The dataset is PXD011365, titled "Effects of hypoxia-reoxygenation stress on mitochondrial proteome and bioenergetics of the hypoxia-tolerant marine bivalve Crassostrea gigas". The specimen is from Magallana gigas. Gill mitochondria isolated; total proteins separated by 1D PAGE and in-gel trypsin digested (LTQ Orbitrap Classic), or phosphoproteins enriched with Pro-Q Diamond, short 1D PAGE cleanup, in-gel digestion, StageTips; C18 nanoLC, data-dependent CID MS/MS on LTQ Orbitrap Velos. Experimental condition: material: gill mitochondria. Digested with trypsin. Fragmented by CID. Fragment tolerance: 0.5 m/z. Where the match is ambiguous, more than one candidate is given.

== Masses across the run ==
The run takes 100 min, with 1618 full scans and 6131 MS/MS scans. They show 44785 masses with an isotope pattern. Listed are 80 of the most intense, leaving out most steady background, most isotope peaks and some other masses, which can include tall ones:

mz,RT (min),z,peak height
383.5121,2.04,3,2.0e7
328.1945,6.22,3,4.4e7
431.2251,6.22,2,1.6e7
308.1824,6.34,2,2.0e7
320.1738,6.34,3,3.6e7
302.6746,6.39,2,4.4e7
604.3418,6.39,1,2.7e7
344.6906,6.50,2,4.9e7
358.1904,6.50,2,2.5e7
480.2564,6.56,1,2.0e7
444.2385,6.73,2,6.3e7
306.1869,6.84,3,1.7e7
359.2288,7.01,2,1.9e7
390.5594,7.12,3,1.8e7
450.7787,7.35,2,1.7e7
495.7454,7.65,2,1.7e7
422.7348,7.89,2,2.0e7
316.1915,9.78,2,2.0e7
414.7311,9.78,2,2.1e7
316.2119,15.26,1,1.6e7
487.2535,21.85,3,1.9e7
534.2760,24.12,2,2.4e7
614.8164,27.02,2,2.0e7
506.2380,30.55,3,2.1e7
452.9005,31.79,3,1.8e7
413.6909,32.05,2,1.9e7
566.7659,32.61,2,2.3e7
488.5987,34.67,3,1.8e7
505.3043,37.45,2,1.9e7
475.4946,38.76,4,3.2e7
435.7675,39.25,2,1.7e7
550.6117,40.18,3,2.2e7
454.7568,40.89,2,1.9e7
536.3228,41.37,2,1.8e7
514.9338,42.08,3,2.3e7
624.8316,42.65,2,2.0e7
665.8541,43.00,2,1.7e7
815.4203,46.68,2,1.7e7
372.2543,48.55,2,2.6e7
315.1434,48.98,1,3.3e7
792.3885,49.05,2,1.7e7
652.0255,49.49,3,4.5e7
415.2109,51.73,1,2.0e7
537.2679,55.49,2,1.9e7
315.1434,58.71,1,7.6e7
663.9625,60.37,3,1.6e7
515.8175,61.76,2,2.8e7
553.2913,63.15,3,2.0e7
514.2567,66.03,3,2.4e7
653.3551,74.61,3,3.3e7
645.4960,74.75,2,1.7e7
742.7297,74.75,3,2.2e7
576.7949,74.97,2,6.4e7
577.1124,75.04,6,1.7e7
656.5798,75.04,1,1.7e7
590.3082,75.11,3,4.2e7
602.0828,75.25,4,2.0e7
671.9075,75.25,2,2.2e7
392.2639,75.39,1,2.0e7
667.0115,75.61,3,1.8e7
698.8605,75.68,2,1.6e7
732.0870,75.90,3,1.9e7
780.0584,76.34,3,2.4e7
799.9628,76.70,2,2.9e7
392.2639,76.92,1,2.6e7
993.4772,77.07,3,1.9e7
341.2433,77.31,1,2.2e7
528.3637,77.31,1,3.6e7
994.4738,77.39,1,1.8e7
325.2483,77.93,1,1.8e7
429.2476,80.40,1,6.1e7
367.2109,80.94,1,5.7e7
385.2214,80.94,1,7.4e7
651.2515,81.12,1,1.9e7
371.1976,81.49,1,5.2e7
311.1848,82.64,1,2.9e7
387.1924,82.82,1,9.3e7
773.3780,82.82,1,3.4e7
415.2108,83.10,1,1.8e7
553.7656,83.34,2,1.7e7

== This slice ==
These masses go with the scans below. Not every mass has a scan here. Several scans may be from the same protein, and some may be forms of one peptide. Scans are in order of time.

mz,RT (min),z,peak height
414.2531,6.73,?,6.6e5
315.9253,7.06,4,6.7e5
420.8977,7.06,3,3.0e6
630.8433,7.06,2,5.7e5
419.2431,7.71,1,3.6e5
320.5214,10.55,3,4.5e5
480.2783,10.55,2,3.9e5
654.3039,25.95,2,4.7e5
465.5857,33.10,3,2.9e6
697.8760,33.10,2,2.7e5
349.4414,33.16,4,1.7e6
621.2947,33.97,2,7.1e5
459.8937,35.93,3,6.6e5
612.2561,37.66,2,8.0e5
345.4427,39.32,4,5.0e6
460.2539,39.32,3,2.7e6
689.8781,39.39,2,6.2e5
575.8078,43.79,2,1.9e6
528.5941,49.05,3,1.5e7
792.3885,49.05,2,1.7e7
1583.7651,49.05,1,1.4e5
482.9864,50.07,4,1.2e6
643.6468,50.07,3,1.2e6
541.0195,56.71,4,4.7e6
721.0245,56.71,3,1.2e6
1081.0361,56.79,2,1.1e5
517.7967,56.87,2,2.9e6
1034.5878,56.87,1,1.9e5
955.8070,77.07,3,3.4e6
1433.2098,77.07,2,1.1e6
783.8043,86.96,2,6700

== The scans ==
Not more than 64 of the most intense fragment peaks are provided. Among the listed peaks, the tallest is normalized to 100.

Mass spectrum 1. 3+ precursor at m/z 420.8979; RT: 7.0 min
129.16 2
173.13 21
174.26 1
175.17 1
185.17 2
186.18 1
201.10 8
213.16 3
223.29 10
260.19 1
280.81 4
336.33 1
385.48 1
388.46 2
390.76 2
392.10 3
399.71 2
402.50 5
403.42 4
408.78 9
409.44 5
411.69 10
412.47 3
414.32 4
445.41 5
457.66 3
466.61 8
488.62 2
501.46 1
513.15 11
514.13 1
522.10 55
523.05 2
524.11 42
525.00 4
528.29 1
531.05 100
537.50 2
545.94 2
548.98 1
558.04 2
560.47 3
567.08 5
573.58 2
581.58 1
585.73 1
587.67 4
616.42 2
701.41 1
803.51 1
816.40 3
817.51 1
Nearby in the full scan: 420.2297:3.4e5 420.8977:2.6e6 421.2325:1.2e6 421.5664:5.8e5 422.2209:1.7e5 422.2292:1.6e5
Assignment: SLEKNEDGKLK (prob. 0.99)
From: Peptidase M3A/M3B catalytic domain-containing protein (A0A8W8I696, Magallana gigas)
Peak identities:
129.16 2 n/a
173.13 21 a2
174.26 1 n/a
175.17 1 n/a
185.17 2 n/a
186.18 1 n/a
201.10 8 b2
213.16 3 n/a
223.29 10 y4^2+
260.19 1 n/a
280.81 4 y5^2+
336.33 1 n/a
385.48 1 n/a
388.46 2 n/a
390.76 2 n/a
392.10 3 y10^3+
399.71 2 n/a
402.50 5 y7^2+
403.42 4 n/a
408.78 9 b7^2+
409.44 5 n/a
411.69 10 n/a
412.47 3 n/a
414.32 4 n/a
445.41 5 y4
457.66 3 n/a
466.61 8 y8^2+
488.62 2 n/a
501.46 1 n/a
513.15 11 n/a
514.13 1 n/a
522.10 55 y9-H2O^2+
523.05 2 n/a
524.11 42 n/a
525.00 4 n/a
528.29 1 n/a
531.05 100 y9^2+
537.50 2 n/a
545.94 2 n/a
548.98 1 n/a
558.04 2 n/a
560.47 3 y5
567.08 5 n/a
573.58 2 n/a
581.58 1 n/a
585.73 1 n/a
587.67 4 y10^2+
616.42 2 n/a
701.41 1 n/a
803.51 1 n/a
816.40 3 b7
817.51 1 b7 iso1

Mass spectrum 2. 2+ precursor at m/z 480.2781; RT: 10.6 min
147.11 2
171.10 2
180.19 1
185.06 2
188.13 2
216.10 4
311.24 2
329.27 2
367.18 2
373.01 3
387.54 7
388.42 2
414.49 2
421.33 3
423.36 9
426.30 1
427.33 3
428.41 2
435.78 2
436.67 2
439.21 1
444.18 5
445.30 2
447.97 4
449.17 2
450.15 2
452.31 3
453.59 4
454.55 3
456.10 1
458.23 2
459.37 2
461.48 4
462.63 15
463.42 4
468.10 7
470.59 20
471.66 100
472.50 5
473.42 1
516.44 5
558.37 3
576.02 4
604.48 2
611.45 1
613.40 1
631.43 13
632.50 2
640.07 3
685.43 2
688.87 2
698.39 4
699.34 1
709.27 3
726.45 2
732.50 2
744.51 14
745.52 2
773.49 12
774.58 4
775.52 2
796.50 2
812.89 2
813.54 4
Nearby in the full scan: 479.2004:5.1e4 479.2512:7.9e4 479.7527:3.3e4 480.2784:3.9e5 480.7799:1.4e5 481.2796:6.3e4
Assignment: NTIDKLQK (prob. 0.99)
From: Mitochondria-eating protein C-terminal domain-containing protein (A0A8W8KSA7, Magallana gigas)
Peak identities:
147.11 2 y1
171.10 2 n/a
180.19 1 n/a
185.06 2 n/a
188.13 2 a2
216.10 4 b2
311.24 2 b3-H2O
329.27 2 n/a
367.18 2 n/a
373.01 3 n/a
387.54 7 n/a
388.42 2 n/a
414.49 2 n/a
421.33 3 n/a
423.36 9 y7^2+
426.30 1 n/a
427.33 3 b4-NH3
428.41 2 n/a
435.78 2 n/a
436.67 2 n/a
439.21 1 n/a
444.18 5 b4
445.30 2 n/a
447.97 4 n/a
449.17 2 n/a
450.15 2 n/a
452.31 3 n/a
453.59 4 n/a
454.55 3 n/a
456.10 1 n/a
458.23 2 n/a
459.37 2 n/a
461.48 4 n/a
462.63 15 n/a
463.42 4 n/a
468.10 7 n/a
470.59 20 n/a
471.66 100 precursor-H2O^2+
472.50 5 n/a
473.42 1 n/a
516.44 5 y4
558.37 3 n/a
576.02 4 n/a
604.48 2 n/a
611.45 1 n/a
613.40 1 n/a
631.43 13 y5
632.50 2 y5 iso1
640.07 3 n/a
685.43 2 n/a
688.87 2 n/a
698.39 4 n/a
699.34 1 n/a
709.27 3 n/a
726.45 2 n/a
732.50 2 n/a
744.51 14 y6
745.52 2 y6 iso1
773.49 12 n/a
774.58 4 n/a
775.52 2 n/a
796.50 2 b7-NH3
812.89 2 n/a
813.54 4 b7

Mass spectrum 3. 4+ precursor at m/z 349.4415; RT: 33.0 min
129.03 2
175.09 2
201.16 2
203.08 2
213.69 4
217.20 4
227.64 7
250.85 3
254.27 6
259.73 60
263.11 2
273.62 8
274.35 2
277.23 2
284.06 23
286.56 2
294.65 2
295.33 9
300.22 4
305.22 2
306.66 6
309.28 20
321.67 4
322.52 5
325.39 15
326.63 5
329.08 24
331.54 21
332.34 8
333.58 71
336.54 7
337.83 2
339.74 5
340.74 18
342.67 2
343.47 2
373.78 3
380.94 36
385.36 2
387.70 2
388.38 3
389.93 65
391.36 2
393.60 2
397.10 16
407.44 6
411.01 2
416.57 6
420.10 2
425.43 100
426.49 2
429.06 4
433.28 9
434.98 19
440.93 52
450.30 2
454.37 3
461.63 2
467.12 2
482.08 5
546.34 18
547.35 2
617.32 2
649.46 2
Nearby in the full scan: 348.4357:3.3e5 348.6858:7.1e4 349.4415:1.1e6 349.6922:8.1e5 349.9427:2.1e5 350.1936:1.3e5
Assignment: M[Oxidation]REIAEGFLGKK (prob. 0.99)
From: Endoplasmic reticulum chaperone BIP (GRP78, Q75W49, Magallana gigas)
Peak identities:
129.03 2 n/a
175.09 2 n/a
201.16 2 n/a
203.08 2 n/a
213.69 4 n/a
217.20 4 n/a
227.64 7 n/a
250.85 3 n/a
254.27 6 n/a
259.73 60 n/a
263.11 2 n/a
273.62 8 b4^2+
274.35 2 n/a
277.23 2 n/a
284.06 23 y8^3+
286.56 2 n/a
294.65 2 n/a
295.33 9 n/a
300.22 4 n/a
305.22 2 n/a
306.66 6 n/a
309.28 20 b5^2+
321.67 4 n/a
322.52 5 n/a
325.39 15 y6^2+
326.63 5 n/a
329.08 24 n/a
331.54 21 n/a
332.34 8 n/a
333.58 71 n/a
336.54 7 n/a
337.83 2 n/a
339.74 5 n/a
340.74 18 n/a
342.67 2 n/a
343.47 2 n/a
373.78 3 b6^2+
380.94 36 y7-H2O^2+
385.36 2 n/a
387.70 2 n/a
388.38 3 n/a
389.93 65 y7^2+
391.36 2 n/a
393.60 2 n/a
397.10 16 n/a
407.44 6 n/a
411.01 2 n/a
416.57 6 n/a
420.10 2 n/a
425.43 100 y8^2+
426.49 2 n/a
429.06 4 n/a
433.28 9 b3
434.98 19 n/a
440.93 52 n/a
450.30 2 n/a
454.37 3 n/a
461.63 2 n/a
467.12 2 n/a
482.08 5 y9^2+
546.34 18 b4 or y10^2+
547.35 2 n/a
617.32 2 b5
649.46 2 n/a

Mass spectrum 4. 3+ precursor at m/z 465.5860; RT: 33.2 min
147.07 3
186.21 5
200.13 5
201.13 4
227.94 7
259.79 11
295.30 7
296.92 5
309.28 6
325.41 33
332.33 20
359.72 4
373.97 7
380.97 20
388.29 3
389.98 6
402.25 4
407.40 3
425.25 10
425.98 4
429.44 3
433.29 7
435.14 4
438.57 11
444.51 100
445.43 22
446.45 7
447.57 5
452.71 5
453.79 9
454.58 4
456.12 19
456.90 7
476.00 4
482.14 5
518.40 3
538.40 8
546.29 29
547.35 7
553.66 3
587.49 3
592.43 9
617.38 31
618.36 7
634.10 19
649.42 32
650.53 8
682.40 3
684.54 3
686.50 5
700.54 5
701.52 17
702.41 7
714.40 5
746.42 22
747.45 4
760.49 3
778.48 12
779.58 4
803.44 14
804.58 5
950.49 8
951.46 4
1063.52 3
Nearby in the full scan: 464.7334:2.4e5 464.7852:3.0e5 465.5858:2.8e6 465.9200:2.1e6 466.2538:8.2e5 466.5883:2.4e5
Same neutral mass as scan 3, at another charge and at about the same time. Recurring here: that scan's b3, b5, b5^2+, b6^2+, y6^2+, y7^2+ and y8^2+.
Assignment: M[Oxidation]REIAEGFLGKK (prob. 0.99)
From: Endoplasmic reticulum chaperone BIP (GRP78, Q75W49, Magallana gigas)
Peak identities:
147.07 3 y1
186.21 5 n/a
200.13 5 n/a
201.13 4 n/a
227.94 7 n/a
259.79 11 n/a
295.30 7 n/a
296.92 5 n/a
309.28 6 b5^2+
325.41 33 y6^2+
332.33 20 y3
359.72 4 n/a
373.97 7 b6^2+
380.97 20 y7-H2O^2+
388.29 3 n/a
389.98 6 y7^2+
402.25 4 b7^2+
407.40 3 n/a
425.25 10 y8^2+
425.98 4 n/a
429.44 3 n/a
433.29 7 b3
435.14 4 n/a
438.57 11 n/a
444.51 100 n/a
445.43 22 n/a
446.45 7 n/a
447.57 5 n/a
452.71 5 n/a
453.79 9 n/a
454.58 4 n/a
456.12 19 n/a
456.90 7 n/a
476.00 4 b8^2+
482.14 5 n/a
518.40 3 n/a
538.40 8 n/a
546.29 29 b4
547.35 7 b4 iso1
553.66 3 n/a
587.49 3 n/a
592.43 9 y5
617.38 31 b5
618.36 7 b5 iso1
634.10 19 n/a
649.42 32 y6
650.53 8 y6 iso1
682.40 3 n/a
684.54 3 n/a
686.50 5 n/a
700.54 5 n/a
701.52 17 n/a
702.41 7 n/a
714.40 5 n/a
746.42 22 b6
747.45 4 b6 iso1
760.49 3 y7-H2O
778.48 12 y7
779.58 4 y7 iso1
803.44 14 b7
804.58 5 b7 iso1
950.49 8 b8
951.46 4 b8 iso1
1063.52 3 b9

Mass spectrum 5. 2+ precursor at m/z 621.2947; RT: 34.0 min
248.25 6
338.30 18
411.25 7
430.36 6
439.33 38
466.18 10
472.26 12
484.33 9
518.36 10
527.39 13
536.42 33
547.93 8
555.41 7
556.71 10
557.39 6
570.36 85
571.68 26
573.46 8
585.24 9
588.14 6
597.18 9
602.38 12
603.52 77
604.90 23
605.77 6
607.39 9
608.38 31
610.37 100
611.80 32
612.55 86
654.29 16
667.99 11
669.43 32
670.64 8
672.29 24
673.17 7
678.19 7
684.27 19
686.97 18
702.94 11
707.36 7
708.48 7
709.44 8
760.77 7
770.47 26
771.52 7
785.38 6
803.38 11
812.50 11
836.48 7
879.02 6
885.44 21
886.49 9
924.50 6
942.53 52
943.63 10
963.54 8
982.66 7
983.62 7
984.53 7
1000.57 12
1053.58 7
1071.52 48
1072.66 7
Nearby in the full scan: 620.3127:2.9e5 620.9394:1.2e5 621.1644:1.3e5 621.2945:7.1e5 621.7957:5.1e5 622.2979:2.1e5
Assignment: VAEGDTVMTYR (prob. 0.99)
From: E3 ubiquitin-protein ligase RNF25 (CGI_10006445, K1PX68, Magallana gigas)
Peak identities:
248.25 6 n/a
338.30 18 y2
411.25 7 n/a
430.36 6 n/a
439.33 38 y3
466.18 10 n/a
472.26 12 b5
484.33 9 n/a
518.36 10 n/a
527.39 13 n/a
536.42 33 y9^2+
547.93 8 n/a
555.41 7 b6-H2O
556.71 10 n/a
557.39 6 n/a
570.36 85 y4
571.68 26 n/a
573.46 8 b6
585.24 9 n/a
588.14 6 n/a
597.18 9 n/a
602.38 12 n/a
603.52 77 n/a
604.90 23 n/a
605.77 6 n/a
607.39 9 n/a
608.38 31 n/a
610.37 100 n/a
611.80 32 n/a
612.55 86 precursor-H2O^2+
654.29 16 b7-H2O
667.99 11 n/a
669.43 32 y5
670.64 8 n/a
672.29 24 b7
673.17 7 b7 iso1
678.19 7 n/a
684.27 19 n/a
686.97 18 n/a
702.94 11 n/a
707.36 7 n/a
708.48 7 n/a
709.44 8 n/a
760.77 7 n/a
770.47 26 y6
771.52 7 y6 iso1
785.38 6 b8-H2O
803.38 11 b8
812.50 11 n/a
836.48 7 n/a
879.02 6 n/a
885.44 21 y7
886.49 9 n/a
924.50 6 y8-H2O
942.53 52 y8
943.63 10 y8 iso1
963.54 8 n/a
982.66 7 n/a
983.62 7 n/a
984.53 7 n/a
1000.57 12 n/a
1053.58 7 y9-H2O
1071.52 48 y9
1072.66 7 y9 iso1

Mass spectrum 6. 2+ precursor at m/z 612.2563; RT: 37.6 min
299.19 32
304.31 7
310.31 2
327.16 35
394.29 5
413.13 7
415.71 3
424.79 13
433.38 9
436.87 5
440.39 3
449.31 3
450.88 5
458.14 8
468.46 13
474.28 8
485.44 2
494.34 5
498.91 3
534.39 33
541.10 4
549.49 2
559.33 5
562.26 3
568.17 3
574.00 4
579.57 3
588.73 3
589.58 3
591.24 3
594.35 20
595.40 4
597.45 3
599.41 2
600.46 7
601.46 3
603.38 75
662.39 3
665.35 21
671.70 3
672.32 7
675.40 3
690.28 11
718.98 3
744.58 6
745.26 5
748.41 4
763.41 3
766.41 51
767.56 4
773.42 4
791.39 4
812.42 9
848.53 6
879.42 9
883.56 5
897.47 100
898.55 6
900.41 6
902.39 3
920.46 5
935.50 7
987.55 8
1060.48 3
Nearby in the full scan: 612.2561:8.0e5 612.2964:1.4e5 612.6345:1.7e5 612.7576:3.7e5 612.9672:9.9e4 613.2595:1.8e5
Assignment: YYMTMTEER (prob. 0.99)
From: Peptidase M3A/M3B catalytic domain-containing protein (A0A8W8I696, Magallana gigas)
Peak identities:
299.19 32 a2
304.31 7 y2
310.31 2 n/a
327.16 35 b2
394.29 5 n/a
413.13 7 n/a
415.71 3 n/a
424.79 13 n/a
433.38 9 y3
436.87 5 n/a
440.39 3 n/a
449.31 3 y7^2+
450.88 5 n/a
458.14 8 b3
468.46 13 n/a
474.28 8 n/a
485.44 2 n/a
494.34 5 n/a
498.91 3 n/a
534.39 33 y4
541.10 4 n/a
549.49 2 n/a
559.33 5 b4
562.26 3 n/a
568.17 3 n/a
574.00 4 n/a
579.57 3 n/a
588.73 3 n/a
589.58 3 n/a
591.24 3 n/a
594.35 20 n/a
595.40 4 n/a
597.45 3 n/a
599.41 2 n/a
600.46 7 n/a
601.46 3 n/a
603.38 75 precursor-H2O^2+
662.39 3 n/a
665.35 21 y5
671.70 3 n/a
672.32 7 b5-H2O
675.40 3 n/a
690.28 11 b5
718.98 3 n/a
744.58 6 n/a
745.26 5 n/a
748.41 4 y6-H2O
763.41 3 a6
766.41 51 y6
767.56 4 y6 iso1
773.42 4 b6-H2O
791.39 4 b6
812.42 9 n/a
848.53 6 n/a
879.42 9 y7-H2O
883.56 5 n/a
897.47 100 y7
898.55 6 y7 iso1
900.41 6 n/a
902.39 3 b7-H2O
920.46 5 b7
935.50 7 n/a
987.55 8 n/a
1060.48 3 y8

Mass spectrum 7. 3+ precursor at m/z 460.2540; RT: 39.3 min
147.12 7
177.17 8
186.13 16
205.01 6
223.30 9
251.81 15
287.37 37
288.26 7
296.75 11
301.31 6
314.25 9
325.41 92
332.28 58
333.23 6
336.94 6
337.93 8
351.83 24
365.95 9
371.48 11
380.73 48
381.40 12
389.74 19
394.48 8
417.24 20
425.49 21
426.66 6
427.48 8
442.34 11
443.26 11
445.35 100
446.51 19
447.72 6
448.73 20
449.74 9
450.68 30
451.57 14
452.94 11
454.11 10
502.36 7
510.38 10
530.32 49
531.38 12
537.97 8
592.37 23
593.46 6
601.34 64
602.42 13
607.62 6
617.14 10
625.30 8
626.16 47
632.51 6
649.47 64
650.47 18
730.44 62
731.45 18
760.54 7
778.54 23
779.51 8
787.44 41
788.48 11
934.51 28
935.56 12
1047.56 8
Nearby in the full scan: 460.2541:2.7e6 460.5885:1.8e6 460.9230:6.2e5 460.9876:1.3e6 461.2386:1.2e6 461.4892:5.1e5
Compared with scan 4, the neutral mass is about 16.00 Da lighter. Shared peaks include scan 4's y1, y3, y5, y6, y6^2+, y7, y7^2+ and y8^2+. Moved by the same mass, divided by the ion's charge: that scan's b3 to 417.24, b4 to 530.32, b5 to 601.34, b5^2+ to 301.31, b6 to 730.44.
Assignment: MREIAEGFLGKK (prob. 0.99)
From: Endoplasmic reticulum chaperone BIP (GRP78, Q75W49, Magallana gigas)
Peak identities:
147.12 7 y1
177.17 8 n/a
186.13 16 n/a
205.01 6 n/a
223.30 9 y4^2+
251.81 15 n/a
287.37 37 n/a
288.26 7 n/a
296.75 11 y5^2+
301.31 6 b5^2+
314.25 9 y3-H2O
325.41 92 y6^2+
332.28 58 y3
333.23 6 n/a
336.94 6 n/a
337.93 8 n/a
351.83 24 n/a
365.95 9 b6^2+
371.48 11 n/a
380.73 48 n/a
381.40 12 n/a
389.74 19 y7^2+
394.48 8 b7^2+
417.24 20 b3
425.49 21 y8^2+
426.66 6 n/a
427.48 8 n/a
442.34 11 n/a
443.26 11 n/a
445.35 100 y4
446.51 19 y4 iso1
447.72 6 n/a
448.73 20 n/a
449.74 9 n/a
450.68 30 n/a
451.57 14 n/a
452.94 11 n/a
454.11 10 n/a
502.36 7 a4
510.38 10 n/a
530.32 49 b4
531.38 12 b4 iso1
537.97 8 n/a
592.37 23 y5
593.46 6 y5 iso1
601.34 64 b5
602.42 13 b5 iso1
607.62 6 n/a
617.14 10 b11^2+
625.30 8 n/a
626.16 47 n/a
632.51 6 y6-NH3
649.47 64 y6
650.47 18 y6 iso1
730.44 62 b6
731.45 18 b6 iso1
760.54 7 y7-H2O
778.54 23 y7
779.51 8 y7 iso1
787.44 41 b7
788.48 11 b7 iso1
934.51 28 b8
935.56 12 b8 iso1
1047.56 8 b9

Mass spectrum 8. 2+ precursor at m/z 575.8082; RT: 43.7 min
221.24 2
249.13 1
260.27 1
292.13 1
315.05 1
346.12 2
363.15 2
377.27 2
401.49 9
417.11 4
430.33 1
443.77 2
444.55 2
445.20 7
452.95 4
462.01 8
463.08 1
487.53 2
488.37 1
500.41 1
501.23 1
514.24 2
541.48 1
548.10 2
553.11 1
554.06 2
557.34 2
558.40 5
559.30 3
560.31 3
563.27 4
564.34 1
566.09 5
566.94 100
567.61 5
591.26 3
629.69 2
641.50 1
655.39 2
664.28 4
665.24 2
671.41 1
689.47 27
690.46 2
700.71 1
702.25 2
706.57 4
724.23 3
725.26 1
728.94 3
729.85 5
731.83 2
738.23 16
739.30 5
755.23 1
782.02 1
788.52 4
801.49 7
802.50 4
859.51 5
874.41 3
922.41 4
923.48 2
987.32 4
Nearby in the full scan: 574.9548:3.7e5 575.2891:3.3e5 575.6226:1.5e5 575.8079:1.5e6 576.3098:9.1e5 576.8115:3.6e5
Assignment: QYAVDSNLLK (prob. 0.99)
From: Peptidase M3A/M3B catalytic domain-containing protein (A0A8W8I696, Magallana gigas)
Peak identities:
221.24 2 n/a
249.13 1 n/a
260.27 1 n/a
292.13 1 n/a
315.05 1 n/a
346.12 2 b3-NH3
363.15 2 b3
377.27 2 n/a
401.49 9 n/a
417.11 4 n/a
430.33 1 n/a
443.77 2 n/a
444.55 2 n/a
445.20 7 b4-NH3
452.95 4 n/a
462.01 8 n/a
463.08 1 n/a
487.53 2 n/a
488.37 1 n/a
500.41 1 n/a
501.23 1 n/a
514.24 2 n/a
541.48 1 n/a
548.10 2 n/a
553.11 1 n/a
554.06 2 n/a
557.34 2 y5-NH3
558.40 5 n/a
559.30 3 n/a
560.31 3 n/a
563.27 4 n/a
564.34 1 n/a
566.09 5 n/a
566.94 100 precursor-H2O^2+
567.61 5 n/a
591.26 3 n/a
629.69 2 n/a
641.50 1 n/a
655.39 2 n/a
664.28 4 b6
665.24 2 n/a
671.41 1 n/a
689.47 27 y6
690.46 2 y6 iso1
700.71 1 n/a
702.25 2 n/a
706.57 4 n/a
724.23 3 n/a
725.26 1 n/a
728.94 3 n/a
729.85 5 n/a
731.83 2 n/a
738.23 16 n/a
739.30 5 n/a
755.23 1 n/a
782.02 1 n/a
788.52 4 y7
801.49 7 n/a
802.50 4 n/a
859.51 5 y8
874.41 3 b8-NH3
922.41 4 n/a
923.48 2 n/a
987.32 4 n/a

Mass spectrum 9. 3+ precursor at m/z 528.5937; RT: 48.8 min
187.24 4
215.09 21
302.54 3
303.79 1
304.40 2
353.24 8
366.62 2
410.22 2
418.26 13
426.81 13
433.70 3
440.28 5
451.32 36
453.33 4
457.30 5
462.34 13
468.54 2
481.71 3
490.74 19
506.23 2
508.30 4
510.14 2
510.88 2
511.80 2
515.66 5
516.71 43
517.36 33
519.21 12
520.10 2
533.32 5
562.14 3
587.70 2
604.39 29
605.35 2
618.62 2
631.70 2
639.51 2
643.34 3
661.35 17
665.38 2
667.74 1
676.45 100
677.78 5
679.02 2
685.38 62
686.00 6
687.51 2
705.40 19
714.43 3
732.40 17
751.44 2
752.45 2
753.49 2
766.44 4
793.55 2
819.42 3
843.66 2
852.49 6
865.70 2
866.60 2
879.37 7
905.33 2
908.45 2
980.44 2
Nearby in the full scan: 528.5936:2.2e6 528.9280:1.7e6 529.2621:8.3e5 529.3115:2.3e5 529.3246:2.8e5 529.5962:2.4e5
Assignment: ITPSYVAFTADNER (prob. 0.99)
From: Endoplasmic reticulum chaperone BIP (GRP78, Q75W49, Magallana gigas)
Peak identities:
187.24 4 a2
215.09 21 b2
302.54 3 n/a
303.79 1 n/a
304.40 2 y2
353.24 8 y6^2+
366.62 2 n/a
410.22 2 n/a
418.26 13 y3
426.81 13 y7^2+
433.70 3 n/a
440.28 5 b8^2+
451.32 36 n/a
453.33 4 n/a
457.30 5 n/a
462.34 13 y8^2+
468.54 2 n/a
481.71 3 n/a
490.74 19 b9^2+
506.23 2 n/a
508.30 4 n/a
510.14 2 n/a
510.88 2 n/a
511.80 2 y9^2+
515.66 5 n/a
516.71 43 n/a
517.36 33 b10-H2O^2+
519.21 12 n/a
520.10 2 n/a
533.32 5 y4
562.14 3 n/a
587.70 2 n/a
604.39 29 y5
605.35 2 y5 iso1
618.62 2 n/a
631.70 2 n/a
639.51 2 n/a
643.34 3 b6-H2O
661.35 17 b6
665.38 2 n/a
667.74 1 n/a
676.45 100 y12-H2O^2+
677.78 5 n/a
679.02 2 n/a
685.38 62 y12^2+
686.00 6 n/a
687.51 2 n/a
705.40 19 y6
714.43 3 b7-H2O
732.40 17 b7
751.44 2 n/a
752.45 2 n/a
753.49 2 n/a
766.44 4 n/a
793.55 2 n/a
819.42 3 n/a
843.66 2 n/a
852.49 6 y7
865.70 2 n/a
866.60 2 n/a
879.37 7 b8
905.33 2 n/a
908.45 2 n/a
980.44 2 b9

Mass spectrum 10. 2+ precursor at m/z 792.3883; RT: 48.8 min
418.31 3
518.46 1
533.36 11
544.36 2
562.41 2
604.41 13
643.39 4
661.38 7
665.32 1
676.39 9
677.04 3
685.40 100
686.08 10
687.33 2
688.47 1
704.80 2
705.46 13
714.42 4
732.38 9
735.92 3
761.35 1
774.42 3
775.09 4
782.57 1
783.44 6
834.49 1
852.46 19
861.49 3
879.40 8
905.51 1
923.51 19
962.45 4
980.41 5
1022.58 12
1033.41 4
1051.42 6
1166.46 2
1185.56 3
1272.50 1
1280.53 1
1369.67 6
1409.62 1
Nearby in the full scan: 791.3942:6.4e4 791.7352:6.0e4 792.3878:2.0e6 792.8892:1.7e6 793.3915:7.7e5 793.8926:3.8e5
Same neutral mass as scan 9, in a different charge state and at about the same time. Shared peaks include that scan's b8, b9, y3, y4, y5, y6, y7 and y12^2+.
Assignment: ITPSYVAFTADNER (prob. 0.99)
From: Endoplasmic reticulum chaperone BIP (GRP78, Q75W49, Magallana gigas)
Peak identities:
418.31 3 y3
518.46 1 n/a
533.36 11 y4
544.36 2 b5-H2O
562.41 2 b5
604.41 13 y5
643.39 4 b6-H2O
661.38 7 b6
665.32 1 n/a
676.39 9 y12-H2O^2+
677.04 3 n/a
685.40 100 y12^2+
686.08 10 n/a
687.33 2 n/a
688.47 1 n/a
704.80 2 n/a
705.46 13 y6
714.42 4 b7-H2O
732.38 9 b7
735.92 3 y13^2+
761.35 1 n/a
774.42 3 n/a
775.09 4 n/a
782.57 1 n/a
783.44 6 precursor-H2O^2+
834.49 1 y7-H2O
852.46 19 y7
861.49 3 b8-H2O
879.40 8 b8
905.51 1 y8-H2O
923.51 19 y8
962.45 4 b9-H2O
980.41 5 b9
1022.58 12 y9
1033.41 4 b10-H2O
1051.42 6 b10
1166.46 2 b11
1185.56 3 y10
1272.50 1 n/a
1280.53 1 n/a
1369.67 6 y12
1409.62 1 n/a

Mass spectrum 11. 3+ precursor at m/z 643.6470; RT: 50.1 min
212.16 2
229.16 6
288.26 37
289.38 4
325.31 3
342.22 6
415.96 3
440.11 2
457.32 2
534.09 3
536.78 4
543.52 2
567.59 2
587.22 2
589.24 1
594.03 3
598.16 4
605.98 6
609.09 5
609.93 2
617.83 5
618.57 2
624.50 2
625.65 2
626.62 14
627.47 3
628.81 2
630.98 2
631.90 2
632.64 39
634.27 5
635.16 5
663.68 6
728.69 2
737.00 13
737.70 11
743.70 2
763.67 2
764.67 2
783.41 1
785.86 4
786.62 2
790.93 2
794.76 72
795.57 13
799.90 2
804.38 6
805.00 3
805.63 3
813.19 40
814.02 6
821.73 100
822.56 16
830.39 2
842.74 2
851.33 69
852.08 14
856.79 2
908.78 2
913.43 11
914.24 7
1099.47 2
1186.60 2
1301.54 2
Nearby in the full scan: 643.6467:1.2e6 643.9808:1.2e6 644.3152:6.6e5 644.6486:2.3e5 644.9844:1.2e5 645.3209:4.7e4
Assignment: NNLDFMQHVSPDKDLR (prob. 0.99)
From: Peptidase M3A/M3B catalytic domain-containing protein (A0A8W8I696, Magallana gigas)
Peak identities:
212.16 2 b2-NH3
229.16 6 b2
288.26 37 y2
289.38 4 n/a
325.31 3 b3-NH3
342.22 6 b3
415.96 3 y7^2+
440.11 2 n/a
457.32 2 n/a
534.09 3 y9^2+
536.78 4 n/a
543.52 2 n/a
567.59 2 n/a
587.22 2 n/a
589.24 1 n/a
594.03 3 b10^2+
598.16 4 y10^2+
605.98 6 n/a
609.09 5 n/a
609.93 2 n/a
617.83 5 n/a
618.57 2 n/a
624.50 2 n/a
625.65 2 n/a
626.62 14 n/a
627.47 3 n/a
628.81 2 n/a
630.98 2 n/a
631.90 2 n/a
632.64 39 n/a
634.27 5 n/a
635.16 5 n/a
663.68 6 y11^2+
728.69 2 n/a
737.00 13 y12^2+
737.70 11 n/a
743.70 2 n/a
763.67 2 n/a
764.67 2 n/a
783.41 1 n/a
785.86 4 n/a
786.62 2 n/a
790.93 2 n/a
794.76 72 y13^2+
795.57 13 n/a
799.90 2 n/a
804.38 6 n/a
805.00 3 n/a
805.63 3 n/a
813.19 40 n/a
814.02 6 n/a
821.73 100 b14^2+
822.56 16 n/a
830.39 2 n/a
842.74 2 n/a
851.33 69 y14^2+
852.08 14 n/a
856.79 2 n/a
908.78 2 n/a
913.43 11 n/a
914.24 7 n/a
1099.47 2 n/a
1186.60 2 b10
1301.54 2 n/a

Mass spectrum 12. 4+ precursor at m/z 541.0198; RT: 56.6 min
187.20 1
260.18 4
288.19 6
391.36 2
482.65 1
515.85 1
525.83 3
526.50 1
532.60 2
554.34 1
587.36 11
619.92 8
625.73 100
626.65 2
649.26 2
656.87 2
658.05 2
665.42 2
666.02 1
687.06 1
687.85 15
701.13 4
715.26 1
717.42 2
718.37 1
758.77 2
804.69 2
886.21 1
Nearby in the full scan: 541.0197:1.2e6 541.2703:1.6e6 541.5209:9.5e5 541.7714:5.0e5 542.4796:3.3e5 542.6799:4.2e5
Assignment: TWDDKSVQKDIQYYPFK (prob. 0.99)
From: Endoplasmic reticulum chaperone BIP (GRP78, Q75W49, Magallana gigas)
Peak identities:
187.20 1 n/a
260.18 4 a2
288.19 6 b2
391.36 2 y3
482.65 1 n/a
515.85 1 n/a
525.83 3 n/a
526.50 1 n/a
532.60 2 n/a
554.34 1 n/a
587.36 11 y14^3+
619.92 8 n/a
625.73 100 y15^3+
626.65 2 n/a
649.26 2 n/a
656.87 2 n/a
658.05 2 n/a
665.42 2 n/a
666.02 1 n/a
687.06 1 n/a
687.85 15 n/a
701.13 4 n/a
715.26 1 n/a
717.42 2 y5
718.37 1 y5 iso1
758.77 2 y12^2+
804.69 2 b13^2+
886.21 1 n/a

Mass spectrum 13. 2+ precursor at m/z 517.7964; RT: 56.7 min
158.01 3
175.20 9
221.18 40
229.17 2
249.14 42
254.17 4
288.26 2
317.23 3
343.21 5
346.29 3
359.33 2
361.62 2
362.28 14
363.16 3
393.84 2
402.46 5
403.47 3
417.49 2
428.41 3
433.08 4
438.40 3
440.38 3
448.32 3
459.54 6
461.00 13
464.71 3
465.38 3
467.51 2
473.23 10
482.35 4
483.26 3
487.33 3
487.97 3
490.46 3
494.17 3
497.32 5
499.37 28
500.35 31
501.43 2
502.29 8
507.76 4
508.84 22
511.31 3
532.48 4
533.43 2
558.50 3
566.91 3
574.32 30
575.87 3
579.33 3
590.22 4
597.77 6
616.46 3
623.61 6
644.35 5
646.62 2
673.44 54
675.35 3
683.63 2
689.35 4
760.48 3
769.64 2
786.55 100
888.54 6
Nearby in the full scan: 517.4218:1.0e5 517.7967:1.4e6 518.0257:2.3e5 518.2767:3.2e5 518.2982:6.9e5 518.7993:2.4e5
Assignment: TFLVDLAQK (prob. 0.99)
From: Peptidase M3A/M3B catalytic domain-containing protein (A0A8W8I696, Magallana gigas)
Peak identities:
158.01 3 n/a
175.20 9 n/a
221.18 40 a2
229.17 2 n/a
249.14 42 b2
254.17 4 n/a
288.26 2 n/a
317.23 3 n/a
343.21 5 n/a
346.29 3 y3
359.33 2 n/a
361.62 2 n/a
362.28 14 b3
363.16 3 b3 iso1
393.84 2 n/a
402.46 5 n/a
403.47 3 n/a
417.49 2 n/a
428.41 3 n/a
433.08 4 n/a
438.40 3 n/a
440.38 3 n/a
448.32 3 n/a
459.54 6 n/a
461.00 13 n/a
464.71 3 n/a
465.38 3 n/a
467.51 2 n/a
473.23 10 n/a
482.35 4 n/a
483.26 3 n/a
487.33 3 n/a
487.97 3 n/a
490.46 3 n/a
494.17 3 n/a
497.32 5 n/a
499.37 28 n/a
500.35 31 n/a
501.43 2 n/a
502.29 8 n/a
507.76 4 n/a
508.84 22 precursor-H2O^2+
511.31 3 n/a
532.48 4 n/a
533.43 2 n/a
558.50 3 n/a
566.91 3 n/a
574.32 30 y5
575.87 3 n/a
579.33 3 n/a
590.22 4 n/a
597.77 6 n/a
616.46 3 n/a
623.61 6 n/a
644.35 5 n/a
646.62 2 n/a
673.44 54 y6
675.35 3 n/a
683.63 2 n/a
689.35 4 b6
760.48 3 b7
769.64 2 n/a
786.55 100 y7
888.54 6 b8

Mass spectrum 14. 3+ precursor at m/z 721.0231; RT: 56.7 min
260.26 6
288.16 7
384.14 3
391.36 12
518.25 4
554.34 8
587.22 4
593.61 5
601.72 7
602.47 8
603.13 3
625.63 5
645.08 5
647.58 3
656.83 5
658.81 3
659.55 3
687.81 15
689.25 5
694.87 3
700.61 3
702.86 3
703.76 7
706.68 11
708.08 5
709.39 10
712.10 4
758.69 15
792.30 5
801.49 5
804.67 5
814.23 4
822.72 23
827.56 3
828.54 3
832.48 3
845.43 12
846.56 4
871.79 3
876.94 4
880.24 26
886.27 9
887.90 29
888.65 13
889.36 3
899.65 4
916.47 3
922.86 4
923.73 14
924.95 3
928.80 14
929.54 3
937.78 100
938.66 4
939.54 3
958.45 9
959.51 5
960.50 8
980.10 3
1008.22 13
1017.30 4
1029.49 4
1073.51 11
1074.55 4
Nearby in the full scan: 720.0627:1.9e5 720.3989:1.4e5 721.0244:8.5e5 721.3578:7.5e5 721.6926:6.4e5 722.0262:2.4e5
The same neutral mass as scan 12, at another charge and at about the same time. Shared peaks include scan 12's b2, y3 and y12^2+.
Assignment: TWDDKSVQKDIQYYPFK (prob. 0.99)
From: Endoplasmic reticulum chaperone BIP (GRP78, Q75W49, Magallana gigas)
Peak identities:
260.26 6 n/a
288.16 7 b2
384.14 3 n/a
391.36 12 y3
518.25 4 b4
554.34 8 y4
587.22 4 n/a
593.61 5 n/a
601.72 7 n/a
602.47 8 b10^2+
603.13 3 n/a
625.63 5 n/a
645.08 5 n/a
647.58 3 n/a
656.83 5 n/a
658.81 3 b11^2+
659.55 3 n/a
687.81 15 n/a
689.25 5 n/a
694.87 3 n/a
700.61 3 n/a
702.86 3 n/a
703.76 7 n/a
706.68 11 n/a
708.08 5 n/a
709.39 10 n/a
712.10 4 n/a
758.69 15 y12^2+
792.30 5 n/a
801.49 5 n/a
804.67 5 n/a
814.23 4 n/a
822.72 23 y13^2+
827.56 3 n/a
828.54 3 n/a
832.48 3 b7
845.43 12 y6
846.56 4 y6 iso1
871.79 3 n/a
876.94 4 n/a
880.24 26 y14^2+
886.27 9 b14^2+
887.90 29 n/a
888.65 13 n/a
889.36 3 n/a
899.65 4 n/a
916.47 3 n/a
922.86 4 n/a
923.73 14 n/a
924.95 3 n/a
928.80 14 n/a
929.54 3 n/a
937.78 100 y15^2+
938.66 4 n/a
939.54 3 n/a
958.45 9 y7
959.51 5 y7 iso1
960.50 8 b8
980.10 3 n/a
1008.22 13 b16^2+
1017.30 4 n/a
1029.49 4 n/a
1073.51 11 y8
1074.55 4 y8 iso1

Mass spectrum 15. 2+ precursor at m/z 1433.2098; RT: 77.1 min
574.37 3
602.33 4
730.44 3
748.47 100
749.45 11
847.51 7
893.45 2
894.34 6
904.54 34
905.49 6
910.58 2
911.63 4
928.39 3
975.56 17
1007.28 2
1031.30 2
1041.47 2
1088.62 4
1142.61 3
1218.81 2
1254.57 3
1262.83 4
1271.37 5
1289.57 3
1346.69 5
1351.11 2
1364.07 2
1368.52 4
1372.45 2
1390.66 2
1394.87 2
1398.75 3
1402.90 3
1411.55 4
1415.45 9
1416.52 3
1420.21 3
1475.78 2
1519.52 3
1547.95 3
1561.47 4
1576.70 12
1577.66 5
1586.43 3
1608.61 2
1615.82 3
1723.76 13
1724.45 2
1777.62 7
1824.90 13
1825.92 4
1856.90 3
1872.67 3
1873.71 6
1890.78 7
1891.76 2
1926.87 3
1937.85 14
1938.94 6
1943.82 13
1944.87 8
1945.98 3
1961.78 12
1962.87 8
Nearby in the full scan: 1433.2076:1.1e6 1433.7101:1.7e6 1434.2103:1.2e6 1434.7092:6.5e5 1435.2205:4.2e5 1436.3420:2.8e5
Assignment: NLNEENTILTFTEEELAGVPEDFLK (prob. 0.99)
From: Peptidase M3A/M3B catalytic domain-containing protein (A0A8W8I696, Magallana gigas)
Peak identities:
574.37 3 n/a
602.33 4 n/a
730.44 3 y6-H2O
748.47 100 y6
749.45 11 y6 iso1
847.51 7 y7
893.45 2 n/a
894.34 6 n/a
904.54 34 y8
905.49 6 y8 iso1
910.58 2 b8-H2O
911.63 4 n/a
928.39 3 b8
975.56 17 y9
1007.28 2 n/a
1031.30 2 n/a
1041.47 2 b9
1088.62 4 y10
1142.61 3 b10
1218.81 2 n/a
1254.57 3 n/a
1262.83 4 y22^2+
1271.37 5 n/a
1289.57 3 b11
1346.69 5 y12
1351.11 2 n/a
1364.07 2 n/a
1368.52 4 n/a
1372.45 2 n/a
1390.66 2 b12
1394.87 2 n/a
1398.75 3 n/a
1402.90 3 n/a
1411.55 4 n/a
1415.45 9 n/a
1416.52 3 n/a
1420.21 3 n/a
1475.78 2 y13
1519.52 3 b13
1547.95 3 n/a
1561.47 4 n/a
1576.70 12 y14
1577.66 5 y14 iso1
1586.43 3 n/a
1608.61 2 n/a
1615.82 3 n/a
1723.76 13 y15
1724.45 2 n/a
1777.62 7 b15
1824.90 13 y16
1825.92 4 y16 iso1
1856.90 3 n/a
1872.67 3 n/a
1873.71 6 b16-NH3
1890.78 7 b16
1891.76 2 b16 iso1
1926.87 3 n/a
1937.85 14 y17
1938.94 6 y17 iso1
1943.82 13 b17-H2O
1944.87 8 n/a
1945.98 3 n/a
1961.78 12 b17
1962.87 8 b17 iso1

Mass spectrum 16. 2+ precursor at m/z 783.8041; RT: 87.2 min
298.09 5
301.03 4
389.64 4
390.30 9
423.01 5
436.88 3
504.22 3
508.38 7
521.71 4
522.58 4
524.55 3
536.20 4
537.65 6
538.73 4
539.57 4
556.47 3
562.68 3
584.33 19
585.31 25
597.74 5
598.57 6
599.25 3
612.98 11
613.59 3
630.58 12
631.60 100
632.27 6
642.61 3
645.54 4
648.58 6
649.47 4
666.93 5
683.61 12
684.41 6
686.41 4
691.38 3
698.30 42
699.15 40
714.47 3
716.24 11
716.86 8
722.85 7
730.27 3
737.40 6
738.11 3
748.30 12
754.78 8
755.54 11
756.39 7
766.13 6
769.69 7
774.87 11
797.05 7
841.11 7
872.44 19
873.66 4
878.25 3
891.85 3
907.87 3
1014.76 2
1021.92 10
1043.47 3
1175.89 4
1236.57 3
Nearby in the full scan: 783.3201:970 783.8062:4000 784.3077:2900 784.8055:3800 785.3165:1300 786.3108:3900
Assignment: no confident match

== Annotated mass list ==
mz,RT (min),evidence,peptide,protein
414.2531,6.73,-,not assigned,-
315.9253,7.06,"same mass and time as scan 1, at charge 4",SLEKNEDGKLK,Peptidase M3A/M3B catalytic domain-containing protein (A0A8W8I696)
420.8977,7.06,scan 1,SLEKNEDGKLK,Peptidase M3A/M3B catalytic domain-containing protein (A0A8W8I696)
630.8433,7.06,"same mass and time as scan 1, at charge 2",SLEKNEDGKLK,Peptidase M3A/M3B catalytic domain-containing protein (A0A8W8I696)
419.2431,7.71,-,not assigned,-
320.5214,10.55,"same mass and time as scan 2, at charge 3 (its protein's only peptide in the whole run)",NTIDKLQK,Mitochondria-eating protein C-terminal domain-containing protein (A0A8W8KSA7) (rests on one peptide)
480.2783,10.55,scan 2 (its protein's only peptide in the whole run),NTIDKLQK,Mitochondria-eating protein C-terminal domain-containing protein (A0A8W8KSA7) (rests on one peptide)
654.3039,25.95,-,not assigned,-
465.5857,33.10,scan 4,M[Oxidation]REIAEGFLGKK,GRP78
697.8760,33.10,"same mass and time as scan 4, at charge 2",M[Oxidation]REIAEGFLGKK,GRP78
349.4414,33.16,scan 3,M[Oxidation]REIAEGFLGKK,GRP78
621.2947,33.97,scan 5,VAEGDTVMTYR,E3 ubiquitin-protein ligase RNF25 (K1PX68)
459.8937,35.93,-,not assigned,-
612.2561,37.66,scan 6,YYMTMTEER,Peptidase M3A/M3B catalytic domain-containing protein (A0A8W8I696)
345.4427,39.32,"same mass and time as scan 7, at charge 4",MREIAEGFLGKK,GRP78
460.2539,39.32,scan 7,MREIAEGFLGKK,GRP78
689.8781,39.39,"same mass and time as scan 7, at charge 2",MREIAEGFLGKK,GRP78
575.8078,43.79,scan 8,QYAVDSNLLK,Peptidase M3A/M3B catalytic domain-containing protein (A0A8W8I696)
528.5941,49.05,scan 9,ITPSYVAFTADNER,GRP78
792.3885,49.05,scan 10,ITPSYVAFTADNER,GRP78
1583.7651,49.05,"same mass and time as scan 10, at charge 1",ITPSYVAFTADNER,GRP78
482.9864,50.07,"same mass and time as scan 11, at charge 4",NNLDFMQHVSPDKDLR,Peptidase M3A/M3B catalytic domain-containing protein (A0A8W8I696)
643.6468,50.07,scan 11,NNLDFMQHVSPDKDLR,Peptidase M3A/M3B catalytic domain-containing protein (A0A8W8I696)
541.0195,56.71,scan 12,TWDDKSVQKDIQYYPFK,GRP78
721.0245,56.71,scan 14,TWDDKSVQKDIQYYPFK,GRP78
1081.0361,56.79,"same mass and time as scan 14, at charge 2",TWDDKSVQKDIQYYPFK,GRP78
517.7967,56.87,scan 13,TFLVDLAQK,Peptidase M3A/M3B catalytic domain-containing protein (A0A8W8I696)
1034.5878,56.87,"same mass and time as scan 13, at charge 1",TFLVDLAQK,Peptidase M3A/M3B catalytic domain-containing protein (A0A8W8I696)
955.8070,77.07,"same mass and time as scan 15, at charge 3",NLNEENTILTFTEEELAGVPEDFLK,Peptidase M3A/M3B catalytic domain-containing protein (A0A8W8I696)
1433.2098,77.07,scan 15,NLNEENTILTFTEEELAGVPEDFLK,Peptidase M3A/M3B catalytic domain-containing protein (A0A8W8I696)
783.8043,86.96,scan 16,not assigned,-

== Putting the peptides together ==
- Scans 1, 6, 8, 11, 13 and 15: 6 peptides of Peptidase M3A/M3B catalytic domain-containing protein (A0A8W8I696, Magallana gigas). These scans cover residues 65-80, 165-200, 277-285 and 323-341 of its 665 residues.
- Scans 3, 4, 7, 9, 10, 12 and 14: 3 peptides of Endoplasmic reticulum chaperone BIP (GRP78, Q75W49, Magallana gigas). These scans cover residues 67-80, 108-124 and 158-169 of its 661 residues.